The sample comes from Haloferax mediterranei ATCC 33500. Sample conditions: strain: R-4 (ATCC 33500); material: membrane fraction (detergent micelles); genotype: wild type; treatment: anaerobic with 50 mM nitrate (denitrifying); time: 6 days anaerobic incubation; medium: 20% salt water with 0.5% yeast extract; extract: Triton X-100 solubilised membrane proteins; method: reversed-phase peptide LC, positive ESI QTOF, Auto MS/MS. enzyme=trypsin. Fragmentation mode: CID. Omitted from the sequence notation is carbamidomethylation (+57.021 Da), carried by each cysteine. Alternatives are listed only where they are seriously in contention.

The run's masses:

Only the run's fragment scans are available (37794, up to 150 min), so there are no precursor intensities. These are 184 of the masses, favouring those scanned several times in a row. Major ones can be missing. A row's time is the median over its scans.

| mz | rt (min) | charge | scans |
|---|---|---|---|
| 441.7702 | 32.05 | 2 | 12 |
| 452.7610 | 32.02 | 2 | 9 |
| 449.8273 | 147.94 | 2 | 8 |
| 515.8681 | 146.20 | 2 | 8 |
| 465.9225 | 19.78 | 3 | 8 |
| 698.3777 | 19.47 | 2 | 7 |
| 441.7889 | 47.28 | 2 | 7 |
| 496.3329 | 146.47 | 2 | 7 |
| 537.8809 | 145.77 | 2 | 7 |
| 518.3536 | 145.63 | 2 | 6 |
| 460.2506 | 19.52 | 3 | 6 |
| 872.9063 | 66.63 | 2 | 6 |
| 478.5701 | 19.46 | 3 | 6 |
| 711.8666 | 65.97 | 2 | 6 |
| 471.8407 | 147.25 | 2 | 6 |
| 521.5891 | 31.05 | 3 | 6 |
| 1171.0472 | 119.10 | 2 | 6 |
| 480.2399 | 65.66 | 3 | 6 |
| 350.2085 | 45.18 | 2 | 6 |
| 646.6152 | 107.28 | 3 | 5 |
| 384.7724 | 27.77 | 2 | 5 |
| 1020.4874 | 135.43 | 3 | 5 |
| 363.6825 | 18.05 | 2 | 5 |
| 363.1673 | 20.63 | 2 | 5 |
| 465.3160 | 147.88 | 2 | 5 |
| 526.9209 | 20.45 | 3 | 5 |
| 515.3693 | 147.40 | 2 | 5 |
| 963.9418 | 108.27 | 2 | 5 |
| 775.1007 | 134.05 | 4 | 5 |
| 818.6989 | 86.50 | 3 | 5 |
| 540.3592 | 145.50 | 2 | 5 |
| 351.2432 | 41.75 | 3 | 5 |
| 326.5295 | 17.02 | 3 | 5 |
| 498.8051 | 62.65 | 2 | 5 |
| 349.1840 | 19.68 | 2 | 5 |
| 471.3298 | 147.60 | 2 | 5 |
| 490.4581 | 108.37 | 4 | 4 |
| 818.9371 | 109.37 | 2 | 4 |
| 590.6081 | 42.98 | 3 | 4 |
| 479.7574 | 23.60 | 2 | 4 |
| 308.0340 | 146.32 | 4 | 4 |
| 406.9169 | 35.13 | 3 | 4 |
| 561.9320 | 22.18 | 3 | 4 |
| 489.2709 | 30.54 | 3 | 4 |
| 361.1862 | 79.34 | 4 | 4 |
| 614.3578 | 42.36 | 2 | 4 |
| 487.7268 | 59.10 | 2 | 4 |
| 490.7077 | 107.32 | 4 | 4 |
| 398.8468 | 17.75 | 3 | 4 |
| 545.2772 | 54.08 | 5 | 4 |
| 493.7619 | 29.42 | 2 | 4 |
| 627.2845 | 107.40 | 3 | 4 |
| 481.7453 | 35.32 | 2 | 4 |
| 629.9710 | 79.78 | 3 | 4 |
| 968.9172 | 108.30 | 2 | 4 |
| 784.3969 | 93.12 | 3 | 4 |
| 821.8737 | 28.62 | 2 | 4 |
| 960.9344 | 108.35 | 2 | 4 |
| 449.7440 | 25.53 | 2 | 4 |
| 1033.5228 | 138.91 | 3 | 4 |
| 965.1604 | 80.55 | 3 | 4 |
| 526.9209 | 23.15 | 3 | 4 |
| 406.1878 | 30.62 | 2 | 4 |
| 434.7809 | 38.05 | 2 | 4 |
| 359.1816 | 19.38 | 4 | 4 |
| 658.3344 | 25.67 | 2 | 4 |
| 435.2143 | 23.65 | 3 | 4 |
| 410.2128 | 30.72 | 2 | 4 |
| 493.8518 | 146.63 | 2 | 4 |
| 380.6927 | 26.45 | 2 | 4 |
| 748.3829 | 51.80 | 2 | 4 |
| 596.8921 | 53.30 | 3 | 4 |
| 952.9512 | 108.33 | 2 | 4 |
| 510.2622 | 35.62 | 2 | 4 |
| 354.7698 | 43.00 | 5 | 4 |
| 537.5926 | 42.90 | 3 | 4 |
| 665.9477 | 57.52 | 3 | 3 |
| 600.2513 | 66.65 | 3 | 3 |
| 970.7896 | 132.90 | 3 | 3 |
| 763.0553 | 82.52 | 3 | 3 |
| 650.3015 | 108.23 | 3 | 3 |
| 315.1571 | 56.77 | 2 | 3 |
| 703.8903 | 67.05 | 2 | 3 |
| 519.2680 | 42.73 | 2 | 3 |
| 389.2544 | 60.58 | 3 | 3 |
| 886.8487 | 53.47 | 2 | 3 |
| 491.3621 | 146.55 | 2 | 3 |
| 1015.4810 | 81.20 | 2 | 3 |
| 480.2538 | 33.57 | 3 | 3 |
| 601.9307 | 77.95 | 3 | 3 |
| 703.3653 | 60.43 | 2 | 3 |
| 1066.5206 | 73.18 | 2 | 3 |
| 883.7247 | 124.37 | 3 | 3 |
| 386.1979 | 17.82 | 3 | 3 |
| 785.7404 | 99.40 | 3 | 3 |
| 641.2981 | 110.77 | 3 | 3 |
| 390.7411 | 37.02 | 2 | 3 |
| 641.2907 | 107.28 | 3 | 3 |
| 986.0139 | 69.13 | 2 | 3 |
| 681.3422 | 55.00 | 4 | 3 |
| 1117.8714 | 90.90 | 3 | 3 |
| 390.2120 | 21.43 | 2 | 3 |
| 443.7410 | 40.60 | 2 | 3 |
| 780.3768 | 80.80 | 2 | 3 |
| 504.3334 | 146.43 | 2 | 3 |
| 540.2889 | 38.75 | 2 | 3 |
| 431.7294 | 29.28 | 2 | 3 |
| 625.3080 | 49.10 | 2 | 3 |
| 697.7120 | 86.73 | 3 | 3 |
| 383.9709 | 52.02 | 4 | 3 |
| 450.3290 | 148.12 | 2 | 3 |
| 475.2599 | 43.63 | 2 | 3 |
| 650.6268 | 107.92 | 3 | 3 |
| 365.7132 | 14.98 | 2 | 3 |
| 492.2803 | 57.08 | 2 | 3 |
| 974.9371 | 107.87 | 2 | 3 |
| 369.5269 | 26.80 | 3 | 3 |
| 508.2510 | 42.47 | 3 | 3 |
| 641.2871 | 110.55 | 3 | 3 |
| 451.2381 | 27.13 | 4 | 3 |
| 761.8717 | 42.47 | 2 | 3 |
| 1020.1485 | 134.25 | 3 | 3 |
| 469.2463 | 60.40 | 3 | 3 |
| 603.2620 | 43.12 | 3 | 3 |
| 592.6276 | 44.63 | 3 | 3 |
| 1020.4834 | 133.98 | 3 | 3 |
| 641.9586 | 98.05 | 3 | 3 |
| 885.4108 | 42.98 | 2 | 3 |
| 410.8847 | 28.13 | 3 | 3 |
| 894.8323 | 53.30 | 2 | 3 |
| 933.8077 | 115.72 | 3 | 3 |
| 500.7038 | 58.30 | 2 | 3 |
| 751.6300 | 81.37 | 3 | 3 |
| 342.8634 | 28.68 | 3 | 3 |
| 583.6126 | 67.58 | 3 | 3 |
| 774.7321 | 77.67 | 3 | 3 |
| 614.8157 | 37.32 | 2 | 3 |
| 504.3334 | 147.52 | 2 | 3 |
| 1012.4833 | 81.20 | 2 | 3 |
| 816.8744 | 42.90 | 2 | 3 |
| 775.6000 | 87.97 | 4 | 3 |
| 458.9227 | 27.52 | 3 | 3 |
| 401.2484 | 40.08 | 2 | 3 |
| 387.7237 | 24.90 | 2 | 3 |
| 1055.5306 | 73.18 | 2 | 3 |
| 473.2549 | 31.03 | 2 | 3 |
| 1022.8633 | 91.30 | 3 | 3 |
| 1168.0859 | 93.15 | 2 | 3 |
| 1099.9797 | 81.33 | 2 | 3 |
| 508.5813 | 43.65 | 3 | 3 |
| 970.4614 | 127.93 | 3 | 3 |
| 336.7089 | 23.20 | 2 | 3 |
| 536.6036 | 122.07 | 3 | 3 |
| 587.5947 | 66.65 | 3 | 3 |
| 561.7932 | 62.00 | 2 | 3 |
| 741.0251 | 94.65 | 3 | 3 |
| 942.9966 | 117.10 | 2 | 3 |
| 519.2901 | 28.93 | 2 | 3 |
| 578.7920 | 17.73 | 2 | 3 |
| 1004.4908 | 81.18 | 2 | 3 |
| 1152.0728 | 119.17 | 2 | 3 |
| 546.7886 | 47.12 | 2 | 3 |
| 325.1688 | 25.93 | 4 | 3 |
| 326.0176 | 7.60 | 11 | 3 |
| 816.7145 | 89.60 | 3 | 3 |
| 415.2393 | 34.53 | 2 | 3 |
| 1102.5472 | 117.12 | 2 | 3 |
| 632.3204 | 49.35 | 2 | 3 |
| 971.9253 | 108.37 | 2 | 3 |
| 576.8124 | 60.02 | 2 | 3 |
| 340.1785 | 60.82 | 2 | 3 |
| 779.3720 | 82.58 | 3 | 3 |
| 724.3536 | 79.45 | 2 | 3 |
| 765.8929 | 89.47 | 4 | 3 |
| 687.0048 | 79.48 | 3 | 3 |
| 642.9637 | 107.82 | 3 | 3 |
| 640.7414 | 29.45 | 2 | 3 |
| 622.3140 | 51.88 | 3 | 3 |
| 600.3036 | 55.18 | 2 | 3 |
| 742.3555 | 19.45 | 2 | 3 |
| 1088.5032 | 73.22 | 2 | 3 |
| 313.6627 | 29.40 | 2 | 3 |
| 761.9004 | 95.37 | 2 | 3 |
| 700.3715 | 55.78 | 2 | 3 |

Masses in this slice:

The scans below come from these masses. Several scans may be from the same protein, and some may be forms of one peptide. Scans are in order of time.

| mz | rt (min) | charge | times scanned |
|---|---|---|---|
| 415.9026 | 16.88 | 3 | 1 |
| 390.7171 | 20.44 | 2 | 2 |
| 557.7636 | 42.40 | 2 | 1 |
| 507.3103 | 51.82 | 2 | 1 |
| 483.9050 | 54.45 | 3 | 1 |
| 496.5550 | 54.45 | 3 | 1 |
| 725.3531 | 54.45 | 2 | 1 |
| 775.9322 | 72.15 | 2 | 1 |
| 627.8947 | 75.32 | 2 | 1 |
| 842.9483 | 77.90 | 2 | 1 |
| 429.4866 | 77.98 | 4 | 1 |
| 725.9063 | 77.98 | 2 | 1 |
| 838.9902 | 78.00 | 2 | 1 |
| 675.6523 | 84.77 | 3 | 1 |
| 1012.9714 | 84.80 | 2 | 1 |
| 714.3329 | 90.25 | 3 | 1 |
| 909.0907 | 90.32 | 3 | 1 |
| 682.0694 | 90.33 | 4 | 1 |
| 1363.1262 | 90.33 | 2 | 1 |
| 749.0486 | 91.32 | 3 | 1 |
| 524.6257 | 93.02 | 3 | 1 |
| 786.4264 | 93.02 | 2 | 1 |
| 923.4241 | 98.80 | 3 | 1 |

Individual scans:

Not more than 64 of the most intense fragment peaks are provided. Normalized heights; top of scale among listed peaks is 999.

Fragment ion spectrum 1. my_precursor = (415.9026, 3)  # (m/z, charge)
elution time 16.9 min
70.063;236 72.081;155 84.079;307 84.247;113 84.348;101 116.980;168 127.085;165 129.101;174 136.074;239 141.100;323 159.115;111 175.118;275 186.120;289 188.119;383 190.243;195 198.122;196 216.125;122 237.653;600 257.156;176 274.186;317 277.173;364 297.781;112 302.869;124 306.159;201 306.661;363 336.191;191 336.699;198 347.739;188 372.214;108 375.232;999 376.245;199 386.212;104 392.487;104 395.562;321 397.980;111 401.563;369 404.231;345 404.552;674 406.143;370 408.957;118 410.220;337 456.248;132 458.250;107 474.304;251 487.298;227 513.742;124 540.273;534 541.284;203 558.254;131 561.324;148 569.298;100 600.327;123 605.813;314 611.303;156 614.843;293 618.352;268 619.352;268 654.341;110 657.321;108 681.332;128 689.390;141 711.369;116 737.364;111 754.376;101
Assignment: KAEGK[Carbamyl]AGSVTVR
ID confidence: medium
Also possible: K[Carbamyl]AEGKAGSVTVR (very low)
What each peak is for the first candidate:
ion	m/z
imm. V	72.081
imm. K-NH3	84.079
y1	175.118
y3^2+	188.119
y4^2+	237.653
y2-NH3	257.156
y2	274.186
b6-NH3^2+	306.159
y7-H2O^2+	336.191
y3	375.232
parent-NH3^3+	410.220
y4	474.304
b5-NH3	540.273
y5	561.324
b6-NH3	611.303
y6	618.352
y7	689.390
b8-H2O	754.376

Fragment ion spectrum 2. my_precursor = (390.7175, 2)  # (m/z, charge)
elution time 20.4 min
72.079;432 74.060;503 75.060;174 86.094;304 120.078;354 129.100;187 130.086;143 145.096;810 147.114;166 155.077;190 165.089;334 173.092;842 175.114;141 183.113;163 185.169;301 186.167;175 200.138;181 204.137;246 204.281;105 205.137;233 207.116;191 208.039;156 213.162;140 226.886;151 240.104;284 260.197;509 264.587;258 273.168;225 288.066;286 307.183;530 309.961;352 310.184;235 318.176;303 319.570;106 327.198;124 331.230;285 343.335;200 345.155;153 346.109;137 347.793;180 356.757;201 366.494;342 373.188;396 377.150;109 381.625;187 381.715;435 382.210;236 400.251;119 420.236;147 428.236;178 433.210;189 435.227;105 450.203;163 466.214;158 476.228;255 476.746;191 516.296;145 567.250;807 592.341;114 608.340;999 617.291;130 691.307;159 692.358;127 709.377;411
Assignment: ATYNALK
ID confidence: high
What each peak is:
ion	m/z
imm. T	74.060
imm. L/I	86.094
y1-NH3	130.086
a2	145.096
y1	147.114
b2	173.092
y2	260.197
y3	331.230
parent-H2O^2+	381.715
parent-NH3^2+	382.210
b4	450.203
y5	608.340
b6-NH3	617.291
y6-NH3	692.358
y6	709.377

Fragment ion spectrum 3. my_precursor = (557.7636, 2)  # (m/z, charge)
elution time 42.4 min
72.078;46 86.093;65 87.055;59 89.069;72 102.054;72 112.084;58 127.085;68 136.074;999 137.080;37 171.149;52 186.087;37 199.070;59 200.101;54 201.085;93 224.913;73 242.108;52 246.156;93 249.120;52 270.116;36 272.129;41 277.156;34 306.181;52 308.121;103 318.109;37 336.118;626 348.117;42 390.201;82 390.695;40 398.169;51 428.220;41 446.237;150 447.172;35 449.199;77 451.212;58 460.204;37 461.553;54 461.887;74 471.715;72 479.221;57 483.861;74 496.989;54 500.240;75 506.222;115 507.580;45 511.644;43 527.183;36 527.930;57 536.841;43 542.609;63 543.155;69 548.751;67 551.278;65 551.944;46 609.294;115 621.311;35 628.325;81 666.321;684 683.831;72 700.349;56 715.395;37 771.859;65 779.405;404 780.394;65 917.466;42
Assignment: DGYLGYAEAR
ID confidence: high
What each peak is:
ion	m/z
imm. E	102.054
imm. Y	136.074
imm. Y isotope	137.080
int. AE	201.085
y2	246.156
int. YL	277.156
a3	308.121
b3-H2O	318.109
b3	336.118
y7^2+	390.201
y4-H2O	428.220
y4	446.237
b4	449.199
y9^2+	500.240
b5	506.222
parent-H2O^2+	548.751
y5	609.294
y6	666.321
y7	779.405

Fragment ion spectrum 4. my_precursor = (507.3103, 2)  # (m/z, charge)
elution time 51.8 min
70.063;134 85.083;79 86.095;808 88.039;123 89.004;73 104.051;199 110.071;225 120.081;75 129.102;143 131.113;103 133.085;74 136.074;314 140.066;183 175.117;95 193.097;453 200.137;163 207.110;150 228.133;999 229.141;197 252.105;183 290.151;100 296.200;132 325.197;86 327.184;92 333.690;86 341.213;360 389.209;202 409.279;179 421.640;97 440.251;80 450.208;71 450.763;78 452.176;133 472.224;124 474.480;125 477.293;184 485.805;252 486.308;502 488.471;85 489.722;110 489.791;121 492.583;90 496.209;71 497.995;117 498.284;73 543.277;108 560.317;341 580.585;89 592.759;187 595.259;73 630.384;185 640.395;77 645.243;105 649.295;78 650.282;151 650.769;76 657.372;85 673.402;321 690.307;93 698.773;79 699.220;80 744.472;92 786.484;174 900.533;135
Assignment: LNIIK[Carbamyl]VDR
ID confidence: fairly high
What each peak is:
ion	m/z
imm. L/I	86.095
imm. D	88.039
y1	175.117
a2	200.137
b2	228.133
y2	290.151
b3	341.213
y3	389.209
y7^2+	450.763
y4	560.317
y5	673.402
y6	786.484
y7	900.533

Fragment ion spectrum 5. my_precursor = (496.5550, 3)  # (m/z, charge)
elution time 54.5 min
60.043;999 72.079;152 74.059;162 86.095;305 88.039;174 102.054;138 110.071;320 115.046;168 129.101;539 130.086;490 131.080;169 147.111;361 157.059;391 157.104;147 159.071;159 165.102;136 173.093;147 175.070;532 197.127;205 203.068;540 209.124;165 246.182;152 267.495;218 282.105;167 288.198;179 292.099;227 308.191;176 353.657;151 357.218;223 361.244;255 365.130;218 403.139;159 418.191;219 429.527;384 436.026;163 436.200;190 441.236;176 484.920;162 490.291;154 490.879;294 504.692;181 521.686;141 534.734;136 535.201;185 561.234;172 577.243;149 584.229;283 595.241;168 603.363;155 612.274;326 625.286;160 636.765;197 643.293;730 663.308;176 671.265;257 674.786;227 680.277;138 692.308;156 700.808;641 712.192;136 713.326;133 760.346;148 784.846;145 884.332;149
Assignment: SDAEVDTELETLK, carrying a calcium ion in place of two protons (+37.947 Da) at an undetermined site
ID confidence: fairly high
What each peak is:
ion	m/z
a1	60.043
imm. V	72.079
y1^2+	74.059
imm. L/I	86.095
imm. D	88.039
imm. E	102.054
y1-H2O	129.101
y1-NH3	130.086
y1	147.111
a2	175.070
b2	203.068
y3	361.244
b4	403.139
y7^2+	436.200
y4	490.291
parent-NH3^3+	490.879
y9-NH3^2+	534.734
y5	603.363
y11^2+	643.293
y12-NH3^2+	692.308
y12^2+	700.808

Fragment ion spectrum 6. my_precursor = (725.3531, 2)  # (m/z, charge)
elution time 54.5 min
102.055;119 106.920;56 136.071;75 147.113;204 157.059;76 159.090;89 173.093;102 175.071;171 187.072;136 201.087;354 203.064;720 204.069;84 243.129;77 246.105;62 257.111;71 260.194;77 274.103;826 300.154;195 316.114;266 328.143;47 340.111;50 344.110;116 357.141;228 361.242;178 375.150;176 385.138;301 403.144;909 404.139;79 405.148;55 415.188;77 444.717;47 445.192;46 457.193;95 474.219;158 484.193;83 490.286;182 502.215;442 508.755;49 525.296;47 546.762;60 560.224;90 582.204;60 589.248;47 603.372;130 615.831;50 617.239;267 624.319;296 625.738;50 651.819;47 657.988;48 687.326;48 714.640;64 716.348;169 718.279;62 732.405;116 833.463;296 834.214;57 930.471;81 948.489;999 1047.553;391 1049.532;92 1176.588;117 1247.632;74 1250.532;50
Compared with scan 5, the neutral mass is about 37.95 Da lighter. Recurring here: scan 5's b2, b4, y1, y3, y4 and y5. Moved by the same mass, divided by the ion's charge: scan 5's y11^2+ to 624.319.
Assignment: SDAEVDTELETLK
ID confidence: high
What each peak is:
ion	m/z
imm. E	102.055
y1	147.113
int. AE-CO	173.093
a2	175.071
int. DA	187.072
int. AE	201.087
b2	203.064
b2 isotope	204.069
a3	246.105
y2	260.194
b3	274.103
int. AEV	300.154
int. DAE	316.114
y3	361.242
a4	375.150
b4-H2O	385.138
b4	403.144
int. EVDT	445.192
a5	474.219
y4	490.286
b5	502.215
a6	589.248
y5	603.372
b6	617.239
y11^2+	624.319
parent-H2O^2+	716.348
b7	718.279
y6	732.405
y7	833.463
y8-H2O	930.471
y8	948.489
y9	1047.553
y10	1176.588
y11	1247.632

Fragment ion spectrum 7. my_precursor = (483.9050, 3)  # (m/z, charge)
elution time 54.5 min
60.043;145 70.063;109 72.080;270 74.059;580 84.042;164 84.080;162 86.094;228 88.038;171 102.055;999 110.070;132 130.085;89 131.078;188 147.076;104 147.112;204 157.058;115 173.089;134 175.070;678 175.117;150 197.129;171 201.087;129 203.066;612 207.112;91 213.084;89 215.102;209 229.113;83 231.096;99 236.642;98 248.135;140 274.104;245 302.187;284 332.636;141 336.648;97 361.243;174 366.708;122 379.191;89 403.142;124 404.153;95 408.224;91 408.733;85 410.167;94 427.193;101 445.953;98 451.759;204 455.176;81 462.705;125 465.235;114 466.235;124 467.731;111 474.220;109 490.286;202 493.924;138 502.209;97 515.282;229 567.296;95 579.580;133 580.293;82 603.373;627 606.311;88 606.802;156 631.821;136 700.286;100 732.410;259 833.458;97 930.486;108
The same neutral mass as scan 6, in a different charge state and at about the same time. The peaks in common include scan 6's b4, b5, y1, y3, y4, y5, y6 and y7.
Assignment: SDAEVDTELETLK
ID confidence: high
What each peak is:
ion	m/z
imm. V	72.080
y1^2+	74.059
imm. K-NH3	84.080
imm. L/I	86.094
imm. D	88.038
imm. E	102.055
y1-NH3	130.085
y1	147.112
a2	175.070
int. AE	201.087
b2	203.066
int. TE-H2O	213.084
int. VD	215.102
int. TE	231.096
y4-H2O^2+	236.642
b3	274.104
y5^2+	302.187
y3	361.243
y6^2+	366.708
b4	403.142
y7-H2O^2+	408.224
y8-NH3^2+	466.235
a5	474.220
y4	490.286
b5	502.209
y9-H2O^2+	515.282
y10-NH3^2+	580.293
y5	603.373
b7-H2O	700.286
y6	732.410
y7	833.458
y8-H2O	930.486

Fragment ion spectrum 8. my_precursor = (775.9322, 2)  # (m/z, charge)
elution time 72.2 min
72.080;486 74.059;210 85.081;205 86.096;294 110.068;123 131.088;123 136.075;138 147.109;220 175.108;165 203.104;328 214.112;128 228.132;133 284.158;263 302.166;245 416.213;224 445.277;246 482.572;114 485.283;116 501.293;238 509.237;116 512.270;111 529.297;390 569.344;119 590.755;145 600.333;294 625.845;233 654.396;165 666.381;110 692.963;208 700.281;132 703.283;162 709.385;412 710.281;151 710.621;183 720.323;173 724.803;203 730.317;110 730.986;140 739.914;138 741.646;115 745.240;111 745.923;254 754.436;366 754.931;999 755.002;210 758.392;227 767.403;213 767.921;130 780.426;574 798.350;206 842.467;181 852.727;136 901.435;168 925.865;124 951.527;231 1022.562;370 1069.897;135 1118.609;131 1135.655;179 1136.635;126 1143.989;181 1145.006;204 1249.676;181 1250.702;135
Assignment: TTVNLAK[Carbamyl]ATYNALK
ID confidence: fairly high
What each peak is:
ion	m/z
imm. V	72.080
a1	74.059
imm. L/I	86.096
imm. Y	136.075
a2	175.108
b2	203.104
int. NL	228.132
b3-H2O	284.158
b3	302.166
b4	416.213
y4	445.277
b5-NH3	512.270
b5	529.297
b6	600.333
y12-NH3^2+	666.381
y6	709.385
parent-NH3^2+	767.403
y7	780.426
b8	842.467
y8	951.527
y9	1022.562
y10-NH3	1118.609
y10	1135.655
y11	1249.676

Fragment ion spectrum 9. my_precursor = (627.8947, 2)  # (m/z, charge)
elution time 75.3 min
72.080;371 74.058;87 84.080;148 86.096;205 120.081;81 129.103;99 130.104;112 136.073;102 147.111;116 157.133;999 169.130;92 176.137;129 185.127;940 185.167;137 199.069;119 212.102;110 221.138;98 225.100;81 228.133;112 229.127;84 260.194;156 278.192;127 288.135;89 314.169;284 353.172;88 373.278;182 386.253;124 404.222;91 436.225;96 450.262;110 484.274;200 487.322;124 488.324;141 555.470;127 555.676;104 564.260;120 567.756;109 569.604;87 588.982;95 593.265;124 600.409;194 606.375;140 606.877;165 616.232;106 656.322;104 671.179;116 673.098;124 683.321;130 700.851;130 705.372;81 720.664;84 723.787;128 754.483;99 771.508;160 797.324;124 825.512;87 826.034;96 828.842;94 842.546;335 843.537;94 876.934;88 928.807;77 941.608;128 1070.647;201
Assignment: AIEVAK[Carbamyl]LNIIK
ID confidence: fairly high
What each peak is:
ion	m/z
imm. V	72.080
imm. K-NH3	84.080
imm. L/I	86.096
y1-H2O	129.103
y1	147.111
a2	157.133
b2	185.127
int. LN	228.133
y2	260.194
b3	314.169
y3	373.278
y6^2+	386.253
b5	484.274
y4	487.322
y5	600.409
y6-NH3	754.483
y6	771.508
y7-NH3	825.512
y7	842.546
y8	941.608
y9	1070.647

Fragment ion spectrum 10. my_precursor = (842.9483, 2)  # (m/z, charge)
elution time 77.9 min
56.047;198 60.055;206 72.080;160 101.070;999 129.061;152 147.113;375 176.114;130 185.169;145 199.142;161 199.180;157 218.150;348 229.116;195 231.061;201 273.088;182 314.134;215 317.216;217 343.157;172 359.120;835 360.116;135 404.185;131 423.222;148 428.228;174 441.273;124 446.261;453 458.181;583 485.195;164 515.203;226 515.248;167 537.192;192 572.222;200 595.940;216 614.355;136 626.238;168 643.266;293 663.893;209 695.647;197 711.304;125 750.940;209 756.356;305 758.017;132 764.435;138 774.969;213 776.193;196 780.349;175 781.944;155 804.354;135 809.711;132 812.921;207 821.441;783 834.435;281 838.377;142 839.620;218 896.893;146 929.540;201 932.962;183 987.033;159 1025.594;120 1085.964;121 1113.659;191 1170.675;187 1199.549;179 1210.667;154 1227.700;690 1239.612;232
Assignment: DDQVGGAIQK[Carbamyl]AIEVAK
ID confidence: low
What each peak is:
ion	m/z
imm. V	72.080
imm. Q	101.070
y1	147.113
y2	218.150
int. EV	229.116
b2	231.061
y3	317.216
b3	359.120
y4	446.261
b4	458.181
b5	515.203
b6	572.222
y12^2+	614.355
b7-NH3	626.238
b7	643.266
y13^2+	663.893
b8	756.356
parent-NH3^2+	834.435
y8	929.540
y9-NH3	1025.594
y10	1113.659
y11	1170.675
y12-NH3	1210.667
y12	1227.700
b12	1239.612

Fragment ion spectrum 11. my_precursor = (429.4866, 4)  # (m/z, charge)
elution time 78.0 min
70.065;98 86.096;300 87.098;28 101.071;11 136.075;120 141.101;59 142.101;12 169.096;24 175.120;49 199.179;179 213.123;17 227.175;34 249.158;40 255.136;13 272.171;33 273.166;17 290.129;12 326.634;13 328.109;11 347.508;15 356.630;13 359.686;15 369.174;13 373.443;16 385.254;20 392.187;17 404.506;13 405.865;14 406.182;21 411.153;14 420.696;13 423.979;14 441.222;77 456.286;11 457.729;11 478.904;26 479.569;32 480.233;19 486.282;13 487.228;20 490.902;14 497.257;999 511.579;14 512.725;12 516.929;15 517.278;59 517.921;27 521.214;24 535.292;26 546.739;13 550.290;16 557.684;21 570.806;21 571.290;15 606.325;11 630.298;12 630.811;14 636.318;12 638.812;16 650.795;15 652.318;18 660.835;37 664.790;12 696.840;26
Assignment: no reliable match

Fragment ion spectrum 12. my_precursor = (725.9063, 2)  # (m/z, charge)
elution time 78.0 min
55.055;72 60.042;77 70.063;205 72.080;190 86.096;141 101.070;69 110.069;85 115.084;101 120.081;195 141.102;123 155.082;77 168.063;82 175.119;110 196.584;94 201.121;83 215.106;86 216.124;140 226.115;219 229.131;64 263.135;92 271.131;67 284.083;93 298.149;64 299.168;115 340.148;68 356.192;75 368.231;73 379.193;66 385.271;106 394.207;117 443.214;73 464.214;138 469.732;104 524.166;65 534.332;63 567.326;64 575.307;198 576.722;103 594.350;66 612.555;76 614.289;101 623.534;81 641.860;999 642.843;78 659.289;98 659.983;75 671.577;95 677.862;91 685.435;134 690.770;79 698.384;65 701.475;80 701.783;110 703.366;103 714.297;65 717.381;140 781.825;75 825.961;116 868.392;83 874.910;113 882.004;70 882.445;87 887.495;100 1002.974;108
Assignment: PAPQGLGLAAAETVR
ID confidence: medium
What each peak is:
ion	m/z
imm. P	70.063
imm. V	72.080
imm. L/I	86.096
imm. Q	101.070
a2	141.102
y1	175.119
int. QGL	299.168
int. QGLG	356.192
b4	394.207
y5	575.307
y13^2+	641.860
y7	717.381
y9	887.495

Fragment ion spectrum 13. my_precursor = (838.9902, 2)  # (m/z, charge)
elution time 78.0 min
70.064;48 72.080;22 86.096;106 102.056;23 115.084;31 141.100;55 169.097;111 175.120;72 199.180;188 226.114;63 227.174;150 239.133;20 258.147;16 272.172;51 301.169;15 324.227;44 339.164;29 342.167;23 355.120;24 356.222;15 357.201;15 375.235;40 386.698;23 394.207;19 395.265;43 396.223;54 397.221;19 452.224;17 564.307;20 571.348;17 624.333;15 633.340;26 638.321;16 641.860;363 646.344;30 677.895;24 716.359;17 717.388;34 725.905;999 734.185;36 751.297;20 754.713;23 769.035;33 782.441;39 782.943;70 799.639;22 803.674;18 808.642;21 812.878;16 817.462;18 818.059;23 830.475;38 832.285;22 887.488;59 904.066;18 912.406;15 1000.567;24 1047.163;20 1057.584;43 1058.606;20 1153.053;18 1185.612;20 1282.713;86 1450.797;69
Assignment: IIPAPQGLGLAAAETVR
ID confidence: high
What each peak is:
ion	m/z
imm. P	70.064
imm. V	72.080
imm. L/I	86.096
imm. E	102.056
int. PA-CO	141.100
int. PA	169.097
y1	175.120
a2	199.180
b2	227.174
b3	324.227
y3	375.235
int. PAPQ	394.207
b4	395.265
int. PQGL	396.223
y13-NH3^2+	633.340
y13^2+	641.860
y6	646.344
y7	717.388
y15^2+	725.905
y16^2+	782.441
y16^2+ isotope	782.943
y8	830.475
y9	887.488
y10	1000.567
y11	1057.584
y13	1282.713
y15	1450.797

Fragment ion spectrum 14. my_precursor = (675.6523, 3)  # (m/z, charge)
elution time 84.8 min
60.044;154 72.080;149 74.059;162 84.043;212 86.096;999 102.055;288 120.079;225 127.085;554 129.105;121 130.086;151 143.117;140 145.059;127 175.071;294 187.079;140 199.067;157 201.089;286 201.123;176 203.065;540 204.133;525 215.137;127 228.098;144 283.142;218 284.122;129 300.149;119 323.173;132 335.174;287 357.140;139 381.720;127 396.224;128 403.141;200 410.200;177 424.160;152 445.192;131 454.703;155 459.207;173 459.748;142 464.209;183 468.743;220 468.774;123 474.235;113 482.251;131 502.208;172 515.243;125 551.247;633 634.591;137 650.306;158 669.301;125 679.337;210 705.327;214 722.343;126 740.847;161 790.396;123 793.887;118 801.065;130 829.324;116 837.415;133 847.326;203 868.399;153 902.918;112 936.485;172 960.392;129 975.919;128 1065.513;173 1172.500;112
Compared with scan 7, the neutral mass is about 575.24 Da heavier. The peaks in common include scan 7's b2, b4, b5 and y1^2+. Shifted by that mass: that scan's y1 to 722.343 (y6 here), y3 to 936.485 (y8 here), y4 to 1065.513 (y9 here).
Assignment: SDAEVDTELETLK[Carbamyl]SEMGK
ID confidence: fairly high
What each peak is:
ion	m/z
a1	60.044
imm. V	72.080
y1^2+	74.059
imm. E-H2O	84.043
imm. L/I	86.096
imm. E	102.055
y1-NH3	130.086
a2	175.071
b2	203.065
y2	204.133
int. TL	215.137
y3	335.174
b4	403.141
int. EVDT	445.192
int. DTEL	459.207
y8-H2O^2+	459.748
y4	464.209
y8^2+	468.743
b5	502.208
y5	551.247
y6-NH3	705.327
y6	722.343
b8-H2O	829.324
b8	847.326
y16-H2O^2+	902.918
y8	936.485
b9	960.392
y9	1065.513
b11-H2O	1172.500

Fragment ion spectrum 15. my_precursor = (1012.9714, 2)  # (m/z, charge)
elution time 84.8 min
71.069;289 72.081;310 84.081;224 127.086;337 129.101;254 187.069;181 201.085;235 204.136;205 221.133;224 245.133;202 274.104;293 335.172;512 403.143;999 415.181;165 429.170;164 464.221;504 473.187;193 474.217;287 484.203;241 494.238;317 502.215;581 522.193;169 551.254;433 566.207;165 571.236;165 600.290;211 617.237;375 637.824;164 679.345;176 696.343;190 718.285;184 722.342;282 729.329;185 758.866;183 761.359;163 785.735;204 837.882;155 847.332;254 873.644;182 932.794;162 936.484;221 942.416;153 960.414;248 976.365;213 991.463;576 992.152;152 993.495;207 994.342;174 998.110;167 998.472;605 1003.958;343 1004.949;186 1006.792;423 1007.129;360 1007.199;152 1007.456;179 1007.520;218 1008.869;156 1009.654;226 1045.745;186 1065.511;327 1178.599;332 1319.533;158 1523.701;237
Same neutral mass as scan 14, at another charge and at about the same time. Recurring here: that scan's b8, y2, y3, y4, y5, y6, y8 and y9.
Assignment: SDAEVDTELETLK[Carbamyl]SEMGK
ID confidence: fairly high
What each peak is:
ion	m/z
imm. V	72.081
imm. K-NH3	84.081
y1-H2O	129.101
int. DA	187.069
int. AE	201.085
y2	204.136
b3	274.104
y3	335.172
b4	403.143
int. DAEV	415.181
y4	464.221
a5	474.217
b5-H2O	484.203
b5	502.215
y5	551.254
b6	617.237
y12-NH3^2+	696.343
b7	718.285
y6	722.342
b13-NH3^2+	729.329
b8	847.332
y8	936.484
b9-H2O	942.416
b9	960.414
parent-H2O^2+	1003.958
y9	1065.511
y10	1178.599
y13	1523.701

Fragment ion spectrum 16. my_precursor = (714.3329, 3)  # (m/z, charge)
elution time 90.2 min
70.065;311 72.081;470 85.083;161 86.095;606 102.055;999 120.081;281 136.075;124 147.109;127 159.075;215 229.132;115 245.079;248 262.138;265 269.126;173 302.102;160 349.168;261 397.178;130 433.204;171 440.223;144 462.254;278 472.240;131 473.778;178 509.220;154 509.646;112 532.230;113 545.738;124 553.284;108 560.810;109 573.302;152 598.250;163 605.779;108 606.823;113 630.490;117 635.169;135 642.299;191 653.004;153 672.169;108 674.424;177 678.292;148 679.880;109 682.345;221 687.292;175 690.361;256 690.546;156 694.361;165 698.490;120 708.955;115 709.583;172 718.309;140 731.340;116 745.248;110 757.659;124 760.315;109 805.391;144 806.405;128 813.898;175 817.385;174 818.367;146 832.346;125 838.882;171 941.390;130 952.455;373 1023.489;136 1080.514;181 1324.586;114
Assignment: SAAMDELVDEGAFDEVLSDK
ID confidence: fairly high
What each peak is:
ion	m/z
imm. V	72.081
imm. L/I	86.095
imm. E	102.055
imm. F	120.081
b2	159.075
y2	262.138
y3	349.168
y4	462.254
y6	690.361
b7	718.309
y7	805.391
b8	817.385
y8	952.455
y9	1023.489
y10	1080.514
y12	1324.586

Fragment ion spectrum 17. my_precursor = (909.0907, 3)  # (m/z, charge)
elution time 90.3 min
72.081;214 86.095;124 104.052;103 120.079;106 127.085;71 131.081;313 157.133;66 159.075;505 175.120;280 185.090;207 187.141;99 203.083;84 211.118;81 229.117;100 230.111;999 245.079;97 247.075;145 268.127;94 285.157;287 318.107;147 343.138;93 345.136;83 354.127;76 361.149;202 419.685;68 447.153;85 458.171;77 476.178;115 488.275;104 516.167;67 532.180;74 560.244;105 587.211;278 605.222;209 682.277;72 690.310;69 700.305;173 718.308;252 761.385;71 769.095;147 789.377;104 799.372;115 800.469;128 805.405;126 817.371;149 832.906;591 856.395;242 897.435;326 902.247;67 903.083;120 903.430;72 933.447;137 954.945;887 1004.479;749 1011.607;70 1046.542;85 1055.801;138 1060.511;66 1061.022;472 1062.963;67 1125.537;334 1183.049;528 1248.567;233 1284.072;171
Relative to scan 16, the neutral mass is about 584.27 Da heavier. Recurring here: scan 16's b2, b7 and b8. Shifted by that mass: scan 16's y3 to 933.447 (y8 here), y4 to 1046.542 (y9 here).
Assignment: SAAMDELVDEGAFDEVLSDKDAIER
ID confidence: high
What each peak is:
ion	m/z
imm. V	72.081
imm. L/I	86.095
imm. M	104.052
imm. F	120.079
a2	131.081
b2	159.075
y1	175.120
int. AM	203.083
int. EV	229.117
b3	230.111
int. MD	247.075
b4-H2O	343.138
b4	361.149
int. AMDE	447.153
b5-H2O	458.171
b5	476.178
y4	488.275
b6-H2O	587.211
b6	605.222
a7	690.310
b7-H2O	700.305
b7	718.308
a8	789.377
b8-H2O	799.372
b8	817.371
y15^2+	832.906
y23^3+	856.395
y16^2+	897.435
parent-H2O^3+	903.083
parent-NH3^3+	903.430
y8	933.447
y17^2+	954.945
y18^2+	1004.479
y9	1046.542
y19^2+	1061.022
y20^2+	1125.537
y21^2+	1183.049
y22^2+	1248.567
y23^2+	1284.072

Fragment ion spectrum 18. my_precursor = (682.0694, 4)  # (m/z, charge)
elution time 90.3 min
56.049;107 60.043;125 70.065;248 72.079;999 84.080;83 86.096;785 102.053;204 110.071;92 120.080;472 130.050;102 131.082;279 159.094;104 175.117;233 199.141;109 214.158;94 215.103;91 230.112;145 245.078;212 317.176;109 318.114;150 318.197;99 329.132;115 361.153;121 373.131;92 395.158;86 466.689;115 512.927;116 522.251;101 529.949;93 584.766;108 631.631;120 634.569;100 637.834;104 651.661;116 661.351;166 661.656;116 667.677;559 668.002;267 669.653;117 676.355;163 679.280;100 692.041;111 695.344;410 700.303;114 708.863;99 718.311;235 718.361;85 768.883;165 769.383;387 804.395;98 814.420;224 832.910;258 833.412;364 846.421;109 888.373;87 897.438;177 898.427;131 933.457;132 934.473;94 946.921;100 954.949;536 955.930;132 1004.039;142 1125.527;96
Same neutral mass as scan 17, in a different charge state and at about the same time. Recurring here: that scan's b4, b7, y1, y8, y15^2+, y16^2+, y17^2+ and y20^2+.
Assignment: SAAMDELVDEGAFDEVLSDKDAIER
ID confidence: high
What each peak is:
ion	m/z
imm. V	72.079
imm. K-NH3	84.080
imm. L/I	86.096
imm. E	102.053
imm. F	120.080
a2	131.082
y1	175.117
int. VD	215.103
b3	230.112
int. DE	245.078
b4	361.153
y13^3+	512.927
y11^2+	637.834
y12^2+	695.344
b7-H2O	700.303
b7	718.311
y13^2+	768.883
y14^2+	804.395
y15^2+	832.910
y15^2+ isotope	833.412
y7	846.421
y16^2+	897.438
y8	933.457
y17^2+	954.949
y20^2+	1125.527

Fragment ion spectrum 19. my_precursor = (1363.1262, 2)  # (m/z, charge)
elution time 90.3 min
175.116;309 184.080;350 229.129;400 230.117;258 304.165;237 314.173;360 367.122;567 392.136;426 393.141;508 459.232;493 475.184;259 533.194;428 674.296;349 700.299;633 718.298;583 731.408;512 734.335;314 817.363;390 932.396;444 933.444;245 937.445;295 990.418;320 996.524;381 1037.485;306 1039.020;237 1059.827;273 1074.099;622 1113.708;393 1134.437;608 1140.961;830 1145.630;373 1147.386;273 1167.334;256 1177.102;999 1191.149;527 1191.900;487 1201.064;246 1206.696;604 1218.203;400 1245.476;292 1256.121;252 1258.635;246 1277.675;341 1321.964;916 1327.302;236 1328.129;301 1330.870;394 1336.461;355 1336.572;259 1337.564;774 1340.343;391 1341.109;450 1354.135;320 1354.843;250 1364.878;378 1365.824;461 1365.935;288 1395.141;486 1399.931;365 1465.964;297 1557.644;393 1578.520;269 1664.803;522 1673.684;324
The same neutral mass as scan 18, in a different charge state and at about the same time. Recurring here: that scan's b3, b7 and y1.
Assignment: SAAMDELVDEGAFDEVLSDKDAIER
ID confidence: fairly high
What each peak is:
ion	m/z
y1	175.116
b3	230.117
y2	304.165
b7-H2O	700.299
b7	718.298
y6	731.408
b8	817.363
b9	932.396
y10	1145.630
b13	1336.572
parent-H2O^2+	1354.135
y15	1664.803

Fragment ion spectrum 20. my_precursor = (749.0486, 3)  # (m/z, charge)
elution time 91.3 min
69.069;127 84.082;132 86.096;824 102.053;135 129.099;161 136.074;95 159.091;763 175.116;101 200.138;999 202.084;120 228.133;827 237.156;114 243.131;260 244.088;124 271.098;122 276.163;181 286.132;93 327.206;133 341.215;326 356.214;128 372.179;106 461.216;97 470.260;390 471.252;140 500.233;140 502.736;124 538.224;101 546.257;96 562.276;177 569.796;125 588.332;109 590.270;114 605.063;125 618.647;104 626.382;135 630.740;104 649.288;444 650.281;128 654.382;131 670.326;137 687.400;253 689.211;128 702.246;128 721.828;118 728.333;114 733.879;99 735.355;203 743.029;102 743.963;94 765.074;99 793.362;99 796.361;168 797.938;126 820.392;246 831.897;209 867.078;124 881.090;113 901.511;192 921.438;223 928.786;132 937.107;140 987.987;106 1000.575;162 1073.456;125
Assignment: NILELAGIQDAWTK[Carbamyl]SDGNTR
ID confidence: fairly high
What each peak is:
ion	m/z
imm. L/I	86.096
imm. E	102.053
imm. W	159.091
y1	175.116
a2	200.138
b2	228.133
int. LE	243.131
y2	276.163
b3	341.215
int. ILE	356.214
y8^2+	461.216
b4	470.260
a6	626.382
y6	649.288
b6	654.382
parent-H2O^3+	743.029
y14^2+	796.361
y7	820.392
y15^2+	831.897
y8	921.438

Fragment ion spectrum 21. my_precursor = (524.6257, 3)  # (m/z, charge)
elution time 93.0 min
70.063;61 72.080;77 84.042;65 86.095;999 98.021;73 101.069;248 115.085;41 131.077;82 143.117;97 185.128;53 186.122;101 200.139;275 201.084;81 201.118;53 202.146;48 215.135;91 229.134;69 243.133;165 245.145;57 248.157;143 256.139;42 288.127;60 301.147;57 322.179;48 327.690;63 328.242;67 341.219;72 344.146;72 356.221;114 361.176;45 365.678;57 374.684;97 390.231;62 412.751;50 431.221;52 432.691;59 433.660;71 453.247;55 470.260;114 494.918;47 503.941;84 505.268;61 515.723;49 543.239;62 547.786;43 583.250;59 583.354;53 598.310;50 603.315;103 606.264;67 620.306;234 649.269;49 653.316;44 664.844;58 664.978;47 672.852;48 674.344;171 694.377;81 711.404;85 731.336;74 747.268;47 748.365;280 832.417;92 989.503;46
Assignment: NILELAGIQDAWTK
ID confidence: fairly high
What each peak is:
ion	m/z
imm. L/I	86.095
int. LA	185.128
a2	200.139
int. LE	243.133
y2	248.157
b3	341.219
y6-H2O^2+	365.678
y6^2+	374.684
y7^2+	431.221
b4	470.260
y4	505.268
b5	583.354
y5	620.306
y12^2+	672.852
b7-NH3	694.377
b7	711.404
y6-NH3	731.336
y6	748.365
y9	989.503

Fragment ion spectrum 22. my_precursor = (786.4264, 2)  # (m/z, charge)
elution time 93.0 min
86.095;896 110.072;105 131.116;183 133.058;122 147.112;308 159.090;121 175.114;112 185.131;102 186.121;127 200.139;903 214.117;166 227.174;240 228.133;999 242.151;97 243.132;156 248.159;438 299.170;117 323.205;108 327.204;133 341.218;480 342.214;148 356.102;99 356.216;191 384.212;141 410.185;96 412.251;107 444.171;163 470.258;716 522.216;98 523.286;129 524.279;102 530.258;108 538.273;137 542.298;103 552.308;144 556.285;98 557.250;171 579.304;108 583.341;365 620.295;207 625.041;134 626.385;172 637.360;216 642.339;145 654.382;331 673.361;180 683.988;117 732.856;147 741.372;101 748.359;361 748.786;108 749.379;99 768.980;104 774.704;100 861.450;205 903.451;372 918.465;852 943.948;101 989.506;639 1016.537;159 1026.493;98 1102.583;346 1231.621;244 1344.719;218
Same neutral mass as scan 21, at another charge and at about the same time. Recurring here: scan 21's b3, b4, b5, y2, y5, y6 and y9.
Assignment: NILELAGIQDAWTK
ID confidence: high
What each peak is:
ion	m/z
imm. L/I	86.095
y1	147.112
imm. W	159.090
a2	200.139
int. IL	227.174
b2	228.133
int. IQ	242.151
int. LE	243.132
y2	248.159
int. GIQ	299.170
b3-H2O	323.205
b3	341.218
int. ILE	356.216
b4	470.258
b5	583.341
y5	620.295
a6	626.385
b6-NH3	637.360
b6	654.382
y6	748.359
y7	861.450
y8	918.465
y9	989.506
y10	1102.583
y11	1231.621
y12	1344.719
Likely co-fragmented peptide: NVDDLIASAAELADR (2+, m/z 786.90): b2 214.117, b4 444.171, b7 741.372, y9 903.451, y10 1016.537

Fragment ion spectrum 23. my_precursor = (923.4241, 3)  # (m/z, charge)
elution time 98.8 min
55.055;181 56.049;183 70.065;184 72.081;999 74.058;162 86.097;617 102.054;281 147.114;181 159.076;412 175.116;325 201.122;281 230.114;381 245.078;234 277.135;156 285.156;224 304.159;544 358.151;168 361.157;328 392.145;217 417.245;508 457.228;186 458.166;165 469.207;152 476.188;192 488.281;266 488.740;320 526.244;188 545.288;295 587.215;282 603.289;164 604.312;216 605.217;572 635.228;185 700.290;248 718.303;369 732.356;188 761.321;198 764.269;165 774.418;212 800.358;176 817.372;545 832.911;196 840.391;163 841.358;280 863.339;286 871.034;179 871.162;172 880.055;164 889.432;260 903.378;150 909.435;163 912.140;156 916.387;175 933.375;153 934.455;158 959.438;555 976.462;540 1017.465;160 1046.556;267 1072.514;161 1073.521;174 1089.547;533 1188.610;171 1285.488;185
Against scan 17, the neutral mass is about 43.00 Da heavier. The peaks in common include scan 17's b3, b4, b5, b6, b7, b8, y1 and y4. Moved by the same mass: that scan's y8 to 976.462, y9 to 1089.547.
Assignment: SAAMDELVDEGAFDEVLSDK[Carbamyl]DAIER
ID confidence: fairly high
What each peak is:
ion	m/z
imm. V	72.081
imm. L/I	86.097
imm. E	102.054
b2	159.076
y1	175.116
int. LS	201.122
b3	230.114
int. DE	245.078
y2	304.159
b4	361.157
int. FDE	392.145
y3	417.245
int. DELV	457.228
b5-H2O	458.166
b5	476.188
y4	488.281
y8^2+	488.740
y9^2+	545.288
b6-H2O	587.215
b6	605.217
b7-H2O	700.290
b7	718.303
y6	774.418
b8	817.372
y7	889.432
y8-NH3	959.438
y8	976.462
y18-NH3^2+	1017.465
y9-NH3	1072.514
y19-H2O^2+	1073.521
y9	1089.547
y10	1188.610

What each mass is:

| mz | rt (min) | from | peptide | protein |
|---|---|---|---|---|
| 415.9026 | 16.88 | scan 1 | KAEGK[Carbamyl]AGSVTVR (site uncertain) | rpsE |
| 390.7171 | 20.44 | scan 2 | ATYNALK | rpsE |
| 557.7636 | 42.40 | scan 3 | DGYLGYAEAR | rpsE |
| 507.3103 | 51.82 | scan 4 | LNIIK[Carbamyl]VDR | rpsE |
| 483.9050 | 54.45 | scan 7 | SDAEVDTELETLK | pspA |
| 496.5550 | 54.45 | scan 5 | SDAEVDTELETLK with a calcium ion in place of two protons (+37.947 Da) (unlocalised) | pspA |
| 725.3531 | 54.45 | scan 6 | SDAEVDTELETLK | pspA |
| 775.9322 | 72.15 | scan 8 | TTVNLAK[Carbamyl]ATYNALK | rpsE |
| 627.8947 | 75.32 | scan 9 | AIEVAK[Carbamyl]LNIIK | rpsE |
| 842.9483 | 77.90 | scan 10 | DDQVGGAIQK[Carbamyl]AIEVAK (uncertain) | rpsE, if the peptide is right |
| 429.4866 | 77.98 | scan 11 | no label | - |
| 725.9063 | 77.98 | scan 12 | PAPQGLGLAAAETVR (uncertain) | rpsE, if the peptide is right |
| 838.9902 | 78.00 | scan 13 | IIPAPQGLGLAAAETVR | rpsE |
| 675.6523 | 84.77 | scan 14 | SDAEVDTELETLK[Carbamyl]SEMGK | pspA |
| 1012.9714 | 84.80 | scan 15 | SDAEVDTELETLK[Carbamyl]SEMGK | pspA |
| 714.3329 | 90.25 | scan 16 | SAAMDELVDEGAFDEVLSDK | pspA |
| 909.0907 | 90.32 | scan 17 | SAAMDELVDEGAFDEVLSDKDAIER | pspA |
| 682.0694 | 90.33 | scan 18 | SAAMDELVDEGAFDEVLSDKDAIER | pspA |
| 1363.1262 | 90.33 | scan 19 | SAAMDELVDEGAFDEVLSDKDAIER | pspA |
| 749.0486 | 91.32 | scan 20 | NILELAGIQDAWTK[Carbamyl]SDGNTR | rpsE |
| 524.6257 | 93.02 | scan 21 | NILELAGIQDAWTK | rpsE |
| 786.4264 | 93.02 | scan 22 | NILELAGIQDAWTK | rpsE |
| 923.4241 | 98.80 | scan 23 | SAAMDELVDEGAFDEVLSDK[Carbamyl]DAIER | pspA |

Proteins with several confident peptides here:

- Scans 1, 2, 3, 4, 8, 9, 13, 20, 21 and 22: 9 peptides of Small ribosomal subunit protein uS5 (rpsE, I3R7N9). These scans cover residues 81-90, 101-114 and 132-194 of its 214 residues. Scans 10 and 12 may belong here too.
- Scans 5, 6, 7, 14, 15, 16, 17, 18, 19 and 23: 4 peptides of Phage-shock protein (pspA, I3R7X6). These scans cover residues 184-208 and 215-232 of its 281 residues.